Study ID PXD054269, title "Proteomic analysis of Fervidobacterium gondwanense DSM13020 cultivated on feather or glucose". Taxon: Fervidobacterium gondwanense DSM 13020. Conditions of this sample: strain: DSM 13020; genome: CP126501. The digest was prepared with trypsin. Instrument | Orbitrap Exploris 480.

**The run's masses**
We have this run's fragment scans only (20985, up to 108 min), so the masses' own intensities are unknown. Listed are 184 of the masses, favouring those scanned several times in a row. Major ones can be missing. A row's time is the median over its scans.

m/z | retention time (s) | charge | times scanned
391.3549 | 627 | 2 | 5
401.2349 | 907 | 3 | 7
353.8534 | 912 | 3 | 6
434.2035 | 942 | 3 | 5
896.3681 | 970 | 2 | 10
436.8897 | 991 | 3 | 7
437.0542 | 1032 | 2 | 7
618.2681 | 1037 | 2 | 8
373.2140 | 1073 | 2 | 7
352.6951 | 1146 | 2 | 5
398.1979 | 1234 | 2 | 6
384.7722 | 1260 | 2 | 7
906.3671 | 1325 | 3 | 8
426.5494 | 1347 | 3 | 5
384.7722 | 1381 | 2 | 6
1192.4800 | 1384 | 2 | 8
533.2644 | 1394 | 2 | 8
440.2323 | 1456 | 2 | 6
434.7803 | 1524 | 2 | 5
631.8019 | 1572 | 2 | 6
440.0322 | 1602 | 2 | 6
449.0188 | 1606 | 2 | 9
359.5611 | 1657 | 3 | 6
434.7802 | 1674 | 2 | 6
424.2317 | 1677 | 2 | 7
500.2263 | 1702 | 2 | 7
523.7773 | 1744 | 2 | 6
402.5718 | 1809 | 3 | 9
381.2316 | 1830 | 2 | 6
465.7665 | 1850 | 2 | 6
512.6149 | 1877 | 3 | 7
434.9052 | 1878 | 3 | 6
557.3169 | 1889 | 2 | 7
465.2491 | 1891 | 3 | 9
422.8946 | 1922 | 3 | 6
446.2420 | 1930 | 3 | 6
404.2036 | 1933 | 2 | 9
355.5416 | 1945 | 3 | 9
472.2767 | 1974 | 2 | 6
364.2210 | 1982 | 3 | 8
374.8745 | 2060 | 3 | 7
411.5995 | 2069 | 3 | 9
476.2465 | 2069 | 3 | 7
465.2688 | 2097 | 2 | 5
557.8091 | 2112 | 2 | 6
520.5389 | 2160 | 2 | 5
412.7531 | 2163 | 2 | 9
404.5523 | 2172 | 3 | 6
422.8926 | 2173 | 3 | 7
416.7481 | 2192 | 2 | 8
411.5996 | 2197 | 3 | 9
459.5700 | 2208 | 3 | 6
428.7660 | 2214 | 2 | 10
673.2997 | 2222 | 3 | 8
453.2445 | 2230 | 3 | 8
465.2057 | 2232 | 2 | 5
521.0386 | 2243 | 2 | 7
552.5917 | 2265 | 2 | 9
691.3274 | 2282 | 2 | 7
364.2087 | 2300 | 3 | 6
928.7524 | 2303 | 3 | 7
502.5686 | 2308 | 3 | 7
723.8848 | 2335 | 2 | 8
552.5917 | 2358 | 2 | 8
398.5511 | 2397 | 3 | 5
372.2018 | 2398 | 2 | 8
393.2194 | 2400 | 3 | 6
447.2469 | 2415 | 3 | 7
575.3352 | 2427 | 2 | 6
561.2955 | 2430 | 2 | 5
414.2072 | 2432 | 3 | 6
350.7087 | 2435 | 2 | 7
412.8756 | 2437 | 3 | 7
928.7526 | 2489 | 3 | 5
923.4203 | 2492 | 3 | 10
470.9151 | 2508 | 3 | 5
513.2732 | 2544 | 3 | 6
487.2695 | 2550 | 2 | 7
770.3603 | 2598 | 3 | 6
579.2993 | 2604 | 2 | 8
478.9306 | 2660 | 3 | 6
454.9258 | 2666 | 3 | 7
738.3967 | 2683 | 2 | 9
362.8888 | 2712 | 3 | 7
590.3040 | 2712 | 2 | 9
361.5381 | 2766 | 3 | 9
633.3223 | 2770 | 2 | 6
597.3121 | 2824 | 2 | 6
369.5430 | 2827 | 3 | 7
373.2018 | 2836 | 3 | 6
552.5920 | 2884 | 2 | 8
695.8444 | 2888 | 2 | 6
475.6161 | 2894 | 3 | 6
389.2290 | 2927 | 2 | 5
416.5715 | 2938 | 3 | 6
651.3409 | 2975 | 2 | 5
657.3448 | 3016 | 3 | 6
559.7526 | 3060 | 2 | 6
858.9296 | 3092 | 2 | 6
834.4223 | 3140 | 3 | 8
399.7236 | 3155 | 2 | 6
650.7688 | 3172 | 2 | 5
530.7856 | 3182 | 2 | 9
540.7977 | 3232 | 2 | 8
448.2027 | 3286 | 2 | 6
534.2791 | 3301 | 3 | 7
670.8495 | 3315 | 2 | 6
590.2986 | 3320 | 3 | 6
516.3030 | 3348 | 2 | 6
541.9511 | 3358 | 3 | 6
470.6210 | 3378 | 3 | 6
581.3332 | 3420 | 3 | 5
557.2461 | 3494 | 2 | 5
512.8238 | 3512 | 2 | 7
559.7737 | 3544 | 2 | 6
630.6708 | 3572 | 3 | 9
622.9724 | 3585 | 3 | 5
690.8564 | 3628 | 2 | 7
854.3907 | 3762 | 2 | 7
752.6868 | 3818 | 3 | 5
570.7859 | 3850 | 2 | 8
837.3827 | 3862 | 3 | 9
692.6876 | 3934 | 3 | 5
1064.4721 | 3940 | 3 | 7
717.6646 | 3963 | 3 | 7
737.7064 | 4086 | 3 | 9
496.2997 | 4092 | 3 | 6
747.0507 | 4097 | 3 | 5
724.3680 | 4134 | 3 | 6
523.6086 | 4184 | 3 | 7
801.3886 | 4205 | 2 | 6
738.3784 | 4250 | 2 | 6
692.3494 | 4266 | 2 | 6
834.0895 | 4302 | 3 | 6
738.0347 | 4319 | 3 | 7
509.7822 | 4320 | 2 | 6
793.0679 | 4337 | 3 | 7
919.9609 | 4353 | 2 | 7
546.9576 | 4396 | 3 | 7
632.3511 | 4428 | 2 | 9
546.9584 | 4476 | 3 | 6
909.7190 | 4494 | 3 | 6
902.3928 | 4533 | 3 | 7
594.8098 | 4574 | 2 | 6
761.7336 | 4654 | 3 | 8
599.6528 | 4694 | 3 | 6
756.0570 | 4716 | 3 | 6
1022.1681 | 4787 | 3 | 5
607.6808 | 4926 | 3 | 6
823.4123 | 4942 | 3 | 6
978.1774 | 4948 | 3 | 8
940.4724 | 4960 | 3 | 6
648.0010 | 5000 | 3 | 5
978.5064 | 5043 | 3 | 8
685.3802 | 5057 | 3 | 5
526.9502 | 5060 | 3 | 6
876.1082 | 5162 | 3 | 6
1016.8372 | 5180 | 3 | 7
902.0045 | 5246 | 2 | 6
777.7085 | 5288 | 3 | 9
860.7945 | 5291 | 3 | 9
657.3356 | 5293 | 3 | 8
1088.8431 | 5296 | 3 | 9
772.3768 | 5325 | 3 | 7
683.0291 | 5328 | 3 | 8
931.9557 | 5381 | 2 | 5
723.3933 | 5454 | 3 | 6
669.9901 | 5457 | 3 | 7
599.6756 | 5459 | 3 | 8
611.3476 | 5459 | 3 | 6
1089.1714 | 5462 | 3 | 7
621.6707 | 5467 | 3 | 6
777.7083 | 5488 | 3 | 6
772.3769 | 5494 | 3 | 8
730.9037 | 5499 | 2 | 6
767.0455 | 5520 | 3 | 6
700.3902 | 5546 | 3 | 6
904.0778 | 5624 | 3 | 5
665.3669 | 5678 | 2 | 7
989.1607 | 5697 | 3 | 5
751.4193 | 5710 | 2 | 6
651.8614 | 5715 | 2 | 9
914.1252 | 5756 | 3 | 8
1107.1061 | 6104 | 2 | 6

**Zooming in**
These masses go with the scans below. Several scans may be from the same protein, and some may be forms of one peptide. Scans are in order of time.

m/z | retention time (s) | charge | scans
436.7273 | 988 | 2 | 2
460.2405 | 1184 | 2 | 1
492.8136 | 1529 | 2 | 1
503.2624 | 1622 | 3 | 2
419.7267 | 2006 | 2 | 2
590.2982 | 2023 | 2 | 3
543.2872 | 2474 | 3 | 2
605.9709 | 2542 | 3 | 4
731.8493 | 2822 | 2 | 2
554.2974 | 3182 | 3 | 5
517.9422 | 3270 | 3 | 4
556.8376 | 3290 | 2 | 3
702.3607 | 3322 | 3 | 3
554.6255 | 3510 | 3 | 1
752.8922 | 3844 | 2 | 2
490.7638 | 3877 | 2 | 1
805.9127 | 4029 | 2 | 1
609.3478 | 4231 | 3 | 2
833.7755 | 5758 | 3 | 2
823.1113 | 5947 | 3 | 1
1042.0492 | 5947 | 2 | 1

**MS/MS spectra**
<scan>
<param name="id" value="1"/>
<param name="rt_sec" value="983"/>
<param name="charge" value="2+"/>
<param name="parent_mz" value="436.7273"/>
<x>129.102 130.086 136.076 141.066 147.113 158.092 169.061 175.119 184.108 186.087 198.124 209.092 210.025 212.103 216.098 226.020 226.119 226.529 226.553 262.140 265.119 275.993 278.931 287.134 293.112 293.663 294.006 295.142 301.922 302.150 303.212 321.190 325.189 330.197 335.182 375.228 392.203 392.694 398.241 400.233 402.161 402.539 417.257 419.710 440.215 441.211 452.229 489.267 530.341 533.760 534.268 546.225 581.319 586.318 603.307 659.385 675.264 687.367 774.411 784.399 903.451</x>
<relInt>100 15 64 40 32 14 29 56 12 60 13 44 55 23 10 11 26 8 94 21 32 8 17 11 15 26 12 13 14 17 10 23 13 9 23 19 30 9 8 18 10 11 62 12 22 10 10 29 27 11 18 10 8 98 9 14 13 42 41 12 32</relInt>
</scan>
Fragment ions:
* 147.11 = y1
* 262.14 = y2
* 375.23 = y3
* 489.27 = y4
* 586.32 = y5
* 293.66 = y5++
* 687.37 = y6
* 186.09 = b2
* 287.13 = b3
* 129.10 = y1-H2O
* 130.09 = y1-NH3
* 335.18 = y6-H2O++
* 392.20 = y7-H2O++
* 392.69 = y7-NH3++
* 169.06 = b2-NH3
* 158.09 = a2
* 325.19 = int(PNL)
* 440.22 = int(PNLD)
Proposed sequence: ANTPNLDK
Confidence: almost certain
Other contenders: nothing close
From: Probable 2,3-bisphosphoglycerate-independent phosphoglycerate mutase (apgM, A0A1M7T5P0)
Looks chimeric with: NKYEDEINKR/3 at m/z 436.89, with y1 175.12, y2 303.21, y3 417.26, y4 530.34, y5 659.39, y6 774.41, y7 903.45

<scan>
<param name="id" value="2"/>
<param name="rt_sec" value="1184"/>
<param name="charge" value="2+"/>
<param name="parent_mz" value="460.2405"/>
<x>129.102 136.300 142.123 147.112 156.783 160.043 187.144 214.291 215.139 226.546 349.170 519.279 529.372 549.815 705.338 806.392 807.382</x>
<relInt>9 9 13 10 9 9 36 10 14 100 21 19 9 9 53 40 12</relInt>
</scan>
Fragment ions:
* 147.11 = y1
* 349.17 = y3
* 519.28 = y5
* 705.34 = y7
* 806.39 = y8
* 215.14 = b2
* 129.10 = y1-H2O
* 187.14 = a2
Proposed sequence: LTGEGLSDK
Confidence: almost certain
Other contenders: nothing close
From: Probable 2,3-bisphosphoglycerate-independent phosphoglycerate mutase (apgM, A0A1M7T5P0)

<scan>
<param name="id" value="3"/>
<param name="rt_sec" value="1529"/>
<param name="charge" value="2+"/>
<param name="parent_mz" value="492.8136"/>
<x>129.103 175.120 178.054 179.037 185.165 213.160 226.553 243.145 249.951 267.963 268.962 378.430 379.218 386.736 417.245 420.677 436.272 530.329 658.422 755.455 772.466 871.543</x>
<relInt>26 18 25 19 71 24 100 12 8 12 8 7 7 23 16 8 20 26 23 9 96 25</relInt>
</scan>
Fragment ions:
* 175.12 = y1
* 417.25 = y3
* 530.33 = y4
* 658.42 = y5
* 772.47 = y6
* 386.74 = y6++
* 871.54 = y7
* 436.27 = y7++
* 213.16 = b2
* 185.17 = a2
* 243.15 = int(NK)
Proposed sequence: IVNKLLER
Confidence: almost certain
Other contenders: nothing close
From: Probable 2,3-bisphosphoglycerate-independent phosphoglycerate mutase (apgM, A0A1M7T5P0)

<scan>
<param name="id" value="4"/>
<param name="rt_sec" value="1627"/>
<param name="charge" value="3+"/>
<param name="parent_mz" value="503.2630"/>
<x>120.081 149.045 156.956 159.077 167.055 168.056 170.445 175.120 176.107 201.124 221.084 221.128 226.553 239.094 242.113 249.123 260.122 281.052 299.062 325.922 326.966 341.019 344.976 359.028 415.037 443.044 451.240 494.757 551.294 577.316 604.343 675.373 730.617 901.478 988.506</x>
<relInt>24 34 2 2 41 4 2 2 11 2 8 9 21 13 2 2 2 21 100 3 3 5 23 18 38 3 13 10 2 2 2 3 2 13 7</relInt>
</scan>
Fragment ions:
* 175.12 = y1
* 604.34 = y5
* 675.37 = y6
* 901.48 = y8
* 451.24 = y8++
* 988.51 = y9
* 494.76 = y9++
* 551.29 = y10++
* 249.12 = b2
* 221.13 = a2
* 120.08 = immonium F
Proposed sequence: FTSALSPEAEKTAR
Confidence: almost certain
Other contenders: nothing close
From: Probable 2,3-bisphosphoglycerate-independent phosphoglycerate mutase (apgM, A0A1M7T5P0)

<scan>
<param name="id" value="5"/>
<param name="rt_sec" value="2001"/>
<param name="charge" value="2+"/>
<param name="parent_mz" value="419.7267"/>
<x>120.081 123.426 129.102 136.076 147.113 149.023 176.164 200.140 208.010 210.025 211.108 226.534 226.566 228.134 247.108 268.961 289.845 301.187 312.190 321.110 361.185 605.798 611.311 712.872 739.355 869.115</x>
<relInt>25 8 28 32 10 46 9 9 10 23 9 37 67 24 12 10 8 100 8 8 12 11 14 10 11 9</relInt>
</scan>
Fragment ions: nothing assigned
Proposed sequence: not identified

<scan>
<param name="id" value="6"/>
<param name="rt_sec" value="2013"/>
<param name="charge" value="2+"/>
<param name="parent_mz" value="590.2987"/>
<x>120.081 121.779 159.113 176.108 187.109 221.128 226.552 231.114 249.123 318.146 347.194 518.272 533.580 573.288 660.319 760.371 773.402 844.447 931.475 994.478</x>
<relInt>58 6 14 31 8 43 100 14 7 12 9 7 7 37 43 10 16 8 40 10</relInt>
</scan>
Against scan 4, this peptide measures about 328.18 Da lighter. Shared peaks include scan 4's b2. Moved by the same mass: scan 4's y6 to 347.19 (y3 here), y8 to 573.29 (y5 here), y9 to 660.32 (y6 here).
Fragment ions:
* 347.19 = y3
* 573.29 = y5
* 660.32 = y6
* 773.40 = y7
* 844.45 = y8
* 931.48 = y9
* 249.12 = b2
* 231.11 = b2-H2O
* 318.15 = b3-H2O
* 221.13 = a2
* 120.08 = immonium F
Proposed sequence: FTSALSPEAEK
Confidence: almost certain
Other contenders: nothing close
From: Probable 2,3-bisphosphoglycerate-independent phosphoglycerate mutase (apgM, A0A1M7T5P0)

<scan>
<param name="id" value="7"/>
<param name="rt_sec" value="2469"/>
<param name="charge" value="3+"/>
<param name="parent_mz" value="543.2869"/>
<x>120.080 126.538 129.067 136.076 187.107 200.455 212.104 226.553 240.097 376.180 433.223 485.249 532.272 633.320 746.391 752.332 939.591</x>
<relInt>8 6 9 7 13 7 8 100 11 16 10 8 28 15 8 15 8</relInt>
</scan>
Fragment ions:
* 532.27 = y5
* 633.32 = y6
* 746.39 = y7
* 240.10 = b2-NH3
* 485.25 = b4-H2O
* 752.33 = b6-NH3
* 376.18 = b6-H2O++
* 120.08 = immonium F
Proposed sequence: QQFVHELITPNSSK
Confidence: about even
Other contenders: nothing close
From: Probable 2,3-bisphosphoglycerate-independent phosphoglycerate mutase (apgM, A0A1M7T5P0), if the peptide is right

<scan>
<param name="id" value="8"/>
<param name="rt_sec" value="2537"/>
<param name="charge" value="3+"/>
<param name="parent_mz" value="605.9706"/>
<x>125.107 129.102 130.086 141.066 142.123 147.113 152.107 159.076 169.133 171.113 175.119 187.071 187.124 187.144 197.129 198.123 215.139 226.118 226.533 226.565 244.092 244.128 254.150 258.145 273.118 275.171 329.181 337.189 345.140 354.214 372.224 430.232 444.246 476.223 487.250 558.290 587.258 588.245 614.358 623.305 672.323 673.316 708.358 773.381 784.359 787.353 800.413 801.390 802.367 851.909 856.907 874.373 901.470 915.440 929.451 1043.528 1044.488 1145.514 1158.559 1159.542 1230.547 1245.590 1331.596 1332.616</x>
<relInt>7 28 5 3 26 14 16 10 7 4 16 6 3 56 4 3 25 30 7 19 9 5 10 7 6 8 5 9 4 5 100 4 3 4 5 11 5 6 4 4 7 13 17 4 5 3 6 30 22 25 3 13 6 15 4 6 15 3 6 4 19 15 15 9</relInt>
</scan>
Compared with scan 2, the neutral mass is about 896.42 Da heavier. Recurring here: that scan's b2 and y1. Shifted by that mass: scan 2's y3 to 1245.59 (y11 here).
Fragment ions:
* 147.11 = y1
* 275.17 = y2
* 372.22 = y3
* 487.25 = y4
* 244.13 = y4++
* 558.29 = y5
* 673.32 = y6
* 802.37 = y7
* 915.44 = y8
* 1043.53 = y9
* 1158.56 = y10
* 1245.59 = y11
* 623.31 = y11++
* 708.36 = y13++
* 801.39 = y15++
* 851.91 = y16++
* 215.14 = b2
* 773.38 = b8
* 901.47 = b9
* 129.10 = y1-H2O
* 130.09 = y1-NH3
* 258.15 = y2-NH3
* 354.21 = y3-H2O
* 784.36 = y7-H2O
* 197.13 = b2-H2O
* 254.15 = b3-H2O
* 187.14 = a2
* 141.07 = int(TG-H2O)
* 159.08 = int(TG)
* 171.11 = int(GL)
* 187.07 = int(GE)
* 198.12 = int(PQ-CO)
* 226.12 = int(PQ)
* 244.09 = int(GEG)
* 345.14 = int(TGEG)
* 444.25 = int(LSDK)
Proposed sequence: LTGEGLSDKIEDADPQK
Confidence: almost certain
Other contenders: nothing close
From: Probable 2,3-bisphosphoglycerate-independent phosphoglycerate mutase (apgM, A0A1M7T5P0)

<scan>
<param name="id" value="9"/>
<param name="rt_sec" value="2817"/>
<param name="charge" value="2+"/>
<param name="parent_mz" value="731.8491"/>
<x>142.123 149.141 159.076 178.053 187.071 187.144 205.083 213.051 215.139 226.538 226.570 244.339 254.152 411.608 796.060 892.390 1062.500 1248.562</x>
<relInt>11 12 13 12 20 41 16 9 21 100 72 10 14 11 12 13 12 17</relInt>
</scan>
Against scan 8, the neutral mass is about 353.21 Da lighter. Recurring here: scan 8's b2. Moved by the same mass: that scan's y5 to 205.08 (y2 here), y11 to 892.39 (y8 here).
Fragment ions:
* 205.08 = y2
* 892.39 = y8
* 1062.50 = y10
* 1248.56 = y12
* 215.14 = b2
* 187.07 = y2-H2O
* 254.15 = b3-H2O
* 187.14 = a2
Proposed sequence: LTGEGLSDKIEDAD
Confidence: highly likely
Other contenders: nothing close
From: Probable 2,3-bisphosphoglycerate-independent phosphoglycerate mutase (apgM, A0A1M7T5P0)

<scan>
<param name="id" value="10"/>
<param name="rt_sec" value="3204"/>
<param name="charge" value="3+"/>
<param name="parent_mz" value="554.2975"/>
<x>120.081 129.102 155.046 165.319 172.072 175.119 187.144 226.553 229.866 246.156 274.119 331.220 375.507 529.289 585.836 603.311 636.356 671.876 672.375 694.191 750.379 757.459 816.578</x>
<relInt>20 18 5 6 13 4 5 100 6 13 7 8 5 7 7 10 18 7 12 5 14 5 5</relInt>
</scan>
Fragment ions:
* 175.12 = y1
* 331.22 = y2
* 529.29 = y9++
* 585.84 = y10++
* 636.36 = y11++
* 671.88 = y12++
* 172.07 = b2
* 155.05 = b2-NH3
* 120.08 = immonium F
Proposed sequence: GNFATIQGDIVVDRR
Confidence: almost certain
Other contenders: nothing close
From: Probable 2,3-bisphosphoglycerate-independent phosphoglycerate mutase (apgM, A0A1M7T5P0)

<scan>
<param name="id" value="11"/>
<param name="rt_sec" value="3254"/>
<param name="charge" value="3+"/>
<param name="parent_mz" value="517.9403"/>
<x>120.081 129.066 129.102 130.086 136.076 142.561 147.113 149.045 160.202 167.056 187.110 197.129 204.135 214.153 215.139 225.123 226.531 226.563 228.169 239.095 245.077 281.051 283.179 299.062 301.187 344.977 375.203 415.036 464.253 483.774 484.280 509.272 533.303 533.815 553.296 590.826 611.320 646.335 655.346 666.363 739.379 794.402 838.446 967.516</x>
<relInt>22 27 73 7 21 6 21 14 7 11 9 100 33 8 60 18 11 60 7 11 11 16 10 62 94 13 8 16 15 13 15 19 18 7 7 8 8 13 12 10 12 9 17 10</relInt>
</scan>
Fragment ions:
* 147.11 = y1
* 204.14 = y2
* 301.19 = y3
* 464.25 = y4
* 611.32 = y5
* 739.38 = y6
* 838.45 = y7
* 483.77 = y8++
* 590.83 = y10++
* 655.35 = y11++
* 129.10 = y1-H2O
* 130.09 = y1-NH3
* 187.11 = y2-NH3
* 283.18 = y3-H2O
* 646.34 = y11-H2O++
* 225.12 = b2-H2O
* 215.14 = a2
* 228.17 = int(VK)
* 245.08 = int(ED)
* 375.20 = int(VQF)
* 120.08 = immonium F
* 136.08 = immonium Y
* 484.28 = y8++ 13C
Proposed sequence: EIEDVKVQFYPGK
Confidence: almost certain
Other contenders: nothing close
From: Probable 2,3-bisphosphoglycerate-independent phosphoglycerate mutase (apgM, A0A1M7T5P0)

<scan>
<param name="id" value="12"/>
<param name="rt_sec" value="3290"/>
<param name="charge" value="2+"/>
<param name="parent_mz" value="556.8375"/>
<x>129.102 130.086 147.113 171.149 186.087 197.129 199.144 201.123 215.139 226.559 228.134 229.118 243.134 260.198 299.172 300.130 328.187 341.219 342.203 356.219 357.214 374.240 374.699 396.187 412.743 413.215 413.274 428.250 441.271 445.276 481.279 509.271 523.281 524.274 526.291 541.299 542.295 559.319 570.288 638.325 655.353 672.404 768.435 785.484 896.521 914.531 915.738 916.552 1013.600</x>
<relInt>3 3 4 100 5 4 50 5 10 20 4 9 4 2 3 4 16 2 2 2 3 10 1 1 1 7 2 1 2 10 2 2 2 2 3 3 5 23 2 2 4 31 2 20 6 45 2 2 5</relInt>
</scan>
Fragment ions:
* 147.11 = y1
* 260.20 = y2
* 374.24 = y3
* 445.28 = y4
* 559.32 = y5
* 672.40 = y6
* 785.48 = y7
* 914.53 = y8
* 1013.60 = y9
* 199.14 = b2
* 328.19 = b3
* 441.27 = b4
* 129.10 = y1-H2O
* 130.09 = y1-NH3
* 357.21 = y3-NH3
* 428.25 = y4-NH3
* 542.30 = y5-NH3
* 896.52 = y8-H2O
* 171.15 = a2
* 413.27 = a4
* 186.09 = int(NA)
* 201.12 = int(VE-CO)
* 215.14 = int(EI-CO)
* 228.13 = int(LN)
* 229.12 = int(VE)
* 243.13 = int(EI)
* 299.17 = int(LNA)
* 300.13 = int(NAN)
* 341.22 = int(ILN)
* 342.20 = int(VEI)
* 356.22 = int(EIL)
* 413.22 = int(LNAN)
Proposed sequence: VVEILNANIK
Confidence: almost certain
Other contenders: nothing close
From: Probable 2,3-bisphosphoglycerate-independent phosphoglycerate mutase (apgM, A0A1M7T5P0)

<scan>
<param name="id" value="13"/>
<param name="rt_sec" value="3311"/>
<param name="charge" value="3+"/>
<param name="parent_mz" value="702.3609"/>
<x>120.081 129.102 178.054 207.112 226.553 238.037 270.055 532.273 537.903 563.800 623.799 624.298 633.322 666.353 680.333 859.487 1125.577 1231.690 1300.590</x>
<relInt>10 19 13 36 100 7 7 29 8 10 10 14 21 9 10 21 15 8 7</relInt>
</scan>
Fragment ions:
* 532.27 = y5
* 633.32 = y6
* 859.49 = y8
* 1125.58 = y10
* 623.80 = b10++
* 680.33 = b11++
* 129.10 = y1-H2O
* 207.11 = a2
* 120.08 = immonium F
* 624.30 = b10++ 13C
Proposed sequence: SFDKQQFVHELITPNSSK
Confidence: highly likely
Other contenders: nothing close
From: Probable 2,3-bisphosphoglycerate-independent phosphoglycerate mutase (apgM, A0A1M7T5P0)

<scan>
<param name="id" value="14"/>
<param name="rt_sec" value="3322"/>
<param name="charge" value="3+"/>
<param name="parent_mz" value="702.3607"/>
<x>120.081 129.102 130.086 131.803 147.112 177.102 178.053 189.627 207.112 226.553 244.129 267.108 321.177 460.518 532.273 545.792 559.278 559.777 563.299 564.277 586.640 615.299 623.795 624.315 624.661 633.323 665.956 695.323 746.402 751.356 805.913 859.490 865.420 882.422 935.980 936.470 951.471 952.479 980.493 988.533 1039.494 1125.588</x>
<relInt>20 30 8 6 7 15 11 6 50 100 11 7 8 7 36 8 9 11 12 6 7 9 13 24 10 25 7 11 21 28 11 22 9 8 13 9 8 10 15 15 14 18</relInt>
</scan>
The same precursor as scan 13 and at about the same time. Recurring here: that scan's b10++, y5, y6, y8 and y10.
Fragment ions:
* 147.11 = y1
* 321.18 = y3
* 532.27 = y5
* 633.32 = y6
* 746.40 = y7
* 859.49 = y8
* 988.53 = y9
* 1125.59 = y10
* 563.30 = y10++
* 935.98 = y16++
* 980.49 = b8
* 559.28 = b9++
* 623.80 = b10++
* 936.47 = b16++
* 129.10 = y1-H2O
* 130.09 = y1-NH3
* 805.91 = y14-NH3++
* 207.11 = a2
* 244.13 = int(DK)
* 267.11 = int(HE)
* 120.08 = immonium F
* 559.78 = b9++ 13C
Proposed sequence: SFDKQQFVHELITPNSSK
Confidence: almost certain
Other contenders: nothing close
From: Probable 2,3-bisphosphoglycerate-independent phosphoglycerate mutase (apgM, A0A1M7T5P0)

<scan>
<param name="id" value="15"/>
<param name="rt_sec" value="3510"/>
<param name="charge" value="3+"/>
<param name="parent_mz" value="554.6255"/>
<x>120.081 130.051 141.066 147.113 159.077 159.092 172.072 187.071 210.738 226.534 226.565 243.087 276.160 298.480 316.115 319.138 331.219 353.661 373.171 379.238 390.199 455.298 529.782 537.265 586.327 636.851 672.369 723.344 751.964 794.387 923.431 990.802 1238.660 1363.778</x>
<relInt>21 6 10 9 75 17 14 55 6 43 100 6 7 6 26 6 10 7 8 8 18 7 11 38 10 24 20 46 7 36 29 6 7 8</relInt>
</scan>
Compared with scan 10, the neutral mass is about 0.98 Da heavier. The peaks in common include that scan's b2 and y2. Moved by the same mass, divided by the ion's charge: that scan's y9++ to 529.78, y10++ to 586.33, y11++ to 636.85, y12++ to 672.37.
Fragment ions:
* 331.22 = y2
* 379.24 = y6++
* 529.78 = y9++
* 586.33 = y10++
* 636.85 = y11++
* 672.37 = y12++
* 172.07 = b2
* 319.14 = b3
* 120.08 = immonium F
Proposed sequence: GNFATIQ(+0.98)GDIVVDRR
Confidence: highly likely
Other contenders: nothing close
From: Probable 2,3-bisphosphoglycerate-independent phosphoglycerate mutase (apgM, A0A1M7T5P0)

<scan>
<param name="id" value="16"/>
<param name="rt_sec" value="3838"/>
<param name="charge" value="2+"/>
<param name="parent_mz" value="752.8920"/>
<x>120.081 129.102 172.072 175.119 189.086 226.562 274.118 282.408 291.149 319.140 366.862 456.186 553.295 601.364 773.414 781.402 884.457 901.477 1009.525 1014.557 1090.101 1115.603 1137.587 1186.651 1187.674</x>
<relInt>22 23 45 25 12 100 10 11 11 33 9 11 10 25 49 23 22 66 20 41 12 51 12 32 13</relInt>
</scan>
Fragment ions:
* 175.12 = y1
* 601.36 = y5
* 773.41 = y7
* 901.48 = y8
* 1014.56 = y9
* 1115.60 = y10
* 1186.65 = y11
* 172.07 = b2
* 319.14 = b3
* 884.46 = y8-NH3
* 291.15 = a3
* 120.08 = immonium F
Proposed sequence: GNFATIQGDIVVDR
Confidence: almost certain
Other contenders: nothing close
From: Probable 2,3-bisphosphoglycerate-independent phosphoglycerate mutase (apgM, A0A1M7T5P0)

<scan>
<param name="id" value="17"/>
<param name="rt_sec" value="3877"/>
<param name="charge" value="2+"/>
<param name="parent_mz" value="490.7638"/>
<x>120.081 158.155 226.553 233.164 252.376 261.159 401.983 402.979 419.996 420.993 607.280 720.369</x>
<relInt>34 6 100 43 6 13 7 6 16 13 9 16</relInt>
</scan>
Fragment ions: nothing assigned
Proposed sequence: none found

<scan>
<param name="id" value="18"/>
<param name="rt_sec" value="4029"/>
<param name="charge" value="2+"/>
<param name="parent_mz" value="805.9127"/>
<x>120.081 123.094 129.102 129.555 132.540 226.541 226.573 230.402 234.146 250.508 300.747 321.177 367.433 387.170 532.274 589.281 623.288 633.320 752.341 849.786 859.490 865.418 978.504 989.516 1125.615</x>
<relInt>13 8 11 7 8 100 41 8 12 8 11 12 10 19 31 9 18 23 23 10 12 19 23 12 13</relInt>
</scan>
Compared with scan 14, the neutral mass is about 494.25 Da lighter. Recurring here: scan 14's y3, y5, y6 and y8.
Fragment ions:
* 234.15 = y2
* 321.18 = y3
* 532.27 = y5
* 633.32 = y6
* 859.49 = y8
* 387.17 = b3
* 623.29 = b5
* 752.34 = b6
* 865.42 = b7
* 978.50 = b8
* 129.10 = y1-H2O
* 120.08 = immonium F
Proposed sequence: (-17.03)-QQFVHELITPNSSK
Confidence: almost certain
Other contenders: nothing close
From: Probable 2,3-bisphosphoglycerate-independent phosphoglycerate mutase (apgM, A0A1M7T5P0)

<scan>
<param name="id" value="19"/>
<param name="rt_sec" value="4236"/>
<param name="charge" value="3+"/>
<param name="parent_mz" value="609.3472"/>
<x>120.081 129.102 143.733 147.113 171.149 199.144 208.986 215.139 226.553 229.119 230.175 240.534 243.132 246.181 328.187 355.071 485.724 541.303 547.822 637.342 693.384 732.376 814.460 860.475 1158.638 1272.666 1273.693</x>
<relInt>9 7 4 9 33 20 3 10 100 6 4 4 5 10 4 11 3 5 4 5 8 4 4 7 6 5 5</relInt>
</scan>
Compared with scan 12, this peptide measures about 713.36 Da heavier. Shared peaks include scan 12's b2, b3 and y1. Shifted by that mass: scan 12's y4 to 1158.64 (y10 here), y5 to 1272.67 (y11 here).
Fragment ions:
* 147.11 = y1
* 246.18 = y2
* 732.38 = y6
* 860.48 = y7
* 1158.64 = y10
* 1272.67 = y11
* 693.38 = y12++
* 814.46 = y14++
* 199.14 = b2
* 328.19 = b3
* 129.10 = y1-H2O
* 171.15 = a2
Proposed sequence: VVEILNANIKEIEDVK
Confidence: almost certain
Other contenders: nothing close
From: Probable 2,3-bisphosphoglycerate-independent phosphoglycerate mutase (apgM, A0A1M7T5P0)

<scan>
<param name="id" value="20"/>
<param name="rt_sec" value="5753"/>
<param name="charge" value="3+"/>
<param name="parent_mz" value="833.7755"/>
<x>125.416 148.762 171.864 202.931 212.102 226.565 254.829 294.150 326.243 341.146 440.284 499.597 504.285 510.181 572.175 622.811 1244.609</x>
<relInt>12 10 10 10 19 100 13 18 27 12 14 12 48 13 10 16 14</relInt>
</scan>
Fragment ions:
* 294.15 = y2
* 504.29 = y4
* 1244.61 = y11
* 622.81 = y11++
* 326.24 = b3
* 440.28 = y4-CH4SO
* 341.15 = int(PNE)
Proposed sequence: IVLLVM(+15.99)DGIGDLPNEEGLTPLM(+15.99)K
Confidence: about even
Other contenders: nothing close
From: Probable 2,3-bisphosphoglycerate-independent phosphoglycerate mutase (apgM, A0A1M7T5P0), if the peptide is right

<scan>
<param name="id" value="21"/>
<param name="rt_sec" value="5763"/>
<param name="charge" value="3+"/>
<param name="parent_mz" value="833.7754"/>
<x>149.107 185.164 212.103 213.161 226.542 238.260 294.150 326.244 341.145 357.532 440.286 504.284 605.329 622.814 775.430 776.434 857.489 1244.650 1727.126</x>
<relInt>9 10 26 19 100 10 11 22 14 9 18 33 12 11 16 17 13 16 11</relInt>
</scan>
Fragment ions:
* 294.15 = y2
* 504.28 = y4
* 605.33 = y5
* 775.43 = y7
* 622.81 = y11++
* 213.16 = b2
* 326.24 = b3
* 857.49 = b8
* 440.29 = y4-CH4SO
* 185.16 = a2
* 341.15 = int(PNE)
Proposed sequence: IVLLVM(+15.99)DGIGDLPNEEGLTPLM(+15.99)K
Confidence: highly likely
Other contenders: nothing close
From: Probable 2,3-bisphosphoglycerate-independent phosphoglycerate mutase (apgM, A0A1M7T5P0)

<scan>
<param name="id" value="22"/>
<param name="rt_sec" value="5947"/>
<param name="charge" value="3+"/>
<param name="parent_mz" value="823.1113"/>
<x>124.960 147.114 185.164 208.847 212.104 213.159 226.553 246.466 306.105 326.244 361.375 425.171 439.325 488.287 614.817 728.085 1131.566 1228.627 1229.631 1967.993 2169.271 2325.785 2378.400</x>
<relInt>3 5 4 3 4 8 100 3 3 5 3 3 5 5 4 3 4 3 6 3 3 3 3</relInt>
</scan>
Fragment ions:
* 147.11 = y1
* 488.29 = y4
* 1131.57 = y10
* 1228.63 = y11
* 614.82 = y11++
* 213.16 = b2
* 326.24 = b3
* 439.33 = b4
* 185.16 = a2
Proposed sequence: IVLLVMDGIGDLPNEEGLTPLMK
Confidence: highly likely
Other contenders: nothing close
From: Probable 2,3-bisphosphoglycerate-independent phosphoglycerate mutase (apgM, A0A1M7T5P0)

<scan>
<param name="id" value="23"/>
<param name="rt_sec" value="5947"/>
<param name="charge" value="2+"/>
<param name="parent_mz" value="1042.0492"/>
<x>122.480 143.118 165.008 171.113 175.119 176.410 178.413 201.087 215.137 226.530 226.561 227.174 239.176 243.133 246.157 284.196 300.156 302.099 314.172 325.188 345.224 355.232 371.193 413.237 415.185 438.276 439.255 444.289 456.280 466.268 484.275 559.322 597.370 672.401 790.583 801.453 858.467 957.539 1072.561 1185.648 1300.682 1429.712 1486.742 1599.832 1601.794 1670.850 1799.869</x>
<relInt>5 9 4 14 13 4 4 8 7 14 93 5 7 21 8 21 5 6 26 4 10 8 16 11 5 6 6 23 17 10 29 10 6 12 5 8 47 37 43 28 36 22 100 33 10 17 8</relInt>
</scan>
Fragment ions:
* 175.12 = y1
* 246.16 = y2
* 345.22 = y3
* 444.29 = y4
* 559.32 = y5
* 672.40 = y6
* 801.45 = y7
* 858.47 = y8
* 957.54 = y9
* 1072.56 = y10
* 1185.65 = y11
* 1300.68 = y12
* 1429.71 = y13
* 1486.74 = y14
* 1599.83 = y15
* 1670.85 = y16
* 1799.87 = y17
* 171.11 = b2
* 284.20 = b3
* 413.24 = b4
* 484.28 = b5
* 597.37 = b6
* 466.27 = b5-H2O
* 143.12 = a2
* 456.28 = a5
* 201.09 = int(EA)
* 215.14 = int(LE-CO)
* 227.17 = int(IL)
* 243.13 = int(LE)
* 300.16 = int(LGE)
* 302.10 = int(GED)
* 314.17 = int(LEA)
* 371.19 = int(EALG)
* 415.19 = int(LGED)
Proposed sequence: GILEALGEDIDVGELDVVAR
Confidence: almost certain
Other contenders: nothing close
From: Probable 2,3-bisphosphoglycerate-independent phosphoglycerate mutase (apgM, A0A1M7T5P0)

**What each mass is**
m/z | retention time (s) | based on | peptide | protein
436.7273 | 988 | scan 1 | ANTPNLDK | apgM
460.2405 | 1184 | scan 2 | LTGEGLSDK | apgM
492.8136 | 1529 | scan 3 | IVNKLLER | apgM
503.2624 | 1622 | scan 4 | FTSALSPEAEKTAR | apgM
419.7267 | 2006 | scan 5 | unknown | -
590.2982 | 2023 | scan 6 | FTSALSPEAEK | apgM
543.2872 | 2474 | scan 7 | QQFVHELITPNSSK (uncertain) | apgM, if the peptide is right
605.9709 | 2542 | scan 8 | LTGEGLSDKIEDADPQK | apgM
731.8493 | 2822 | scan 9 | LTGEGLSDKIEDAD | apgM
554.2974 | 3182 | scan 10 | GNFATIQGDIVVDRR | apgM
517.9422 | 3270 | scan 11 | EIEDVKVQFYPGK | apgM
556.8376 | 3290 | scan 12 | VVEILNANIK | apgM
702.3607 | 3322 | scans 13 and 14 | SFDKQQFVHELITPNSSK | apgM
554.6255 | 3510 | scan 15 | GNFATIQ(+0.98)GDIVVDRR | apgM
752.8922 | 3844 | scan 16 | GNFATIQGDIVVDR | apgM
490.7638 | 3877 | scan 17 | unknown | -
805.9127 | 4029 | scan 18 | (-17.03)-QQFVHELITPNSSK | apgM
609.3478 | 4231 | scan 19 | VVEILNANIKEIEDVK | apgM
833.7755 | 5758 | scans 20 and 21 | IVLLVM(+15.99)DGIGDLPNEEGLTPLM(+15.99)K | apgM
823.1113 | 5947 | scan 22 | IVLLVMDGIGDLPNEEGLTPLMK | apgM
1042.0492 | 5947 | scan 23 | GILEALGEDIDVGELDVVAR | apgM

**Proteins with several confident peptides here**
- Scans 1, 2, 3, 4, 6, 8, 9, 10, 11, 12, 13, 14, 15, 16, 18, 19, 21, 22 and 23: 16 peptides of Probable 2,3-bisphosphoglycerate-independent phosphoglycerate mutase (apgM, A0A1M7T5P0). These scans cover residues 2-50, 91-125, 137-159, 167-183 and 190-211 of its 403 residues. Scans 7 and 20 may belong here too.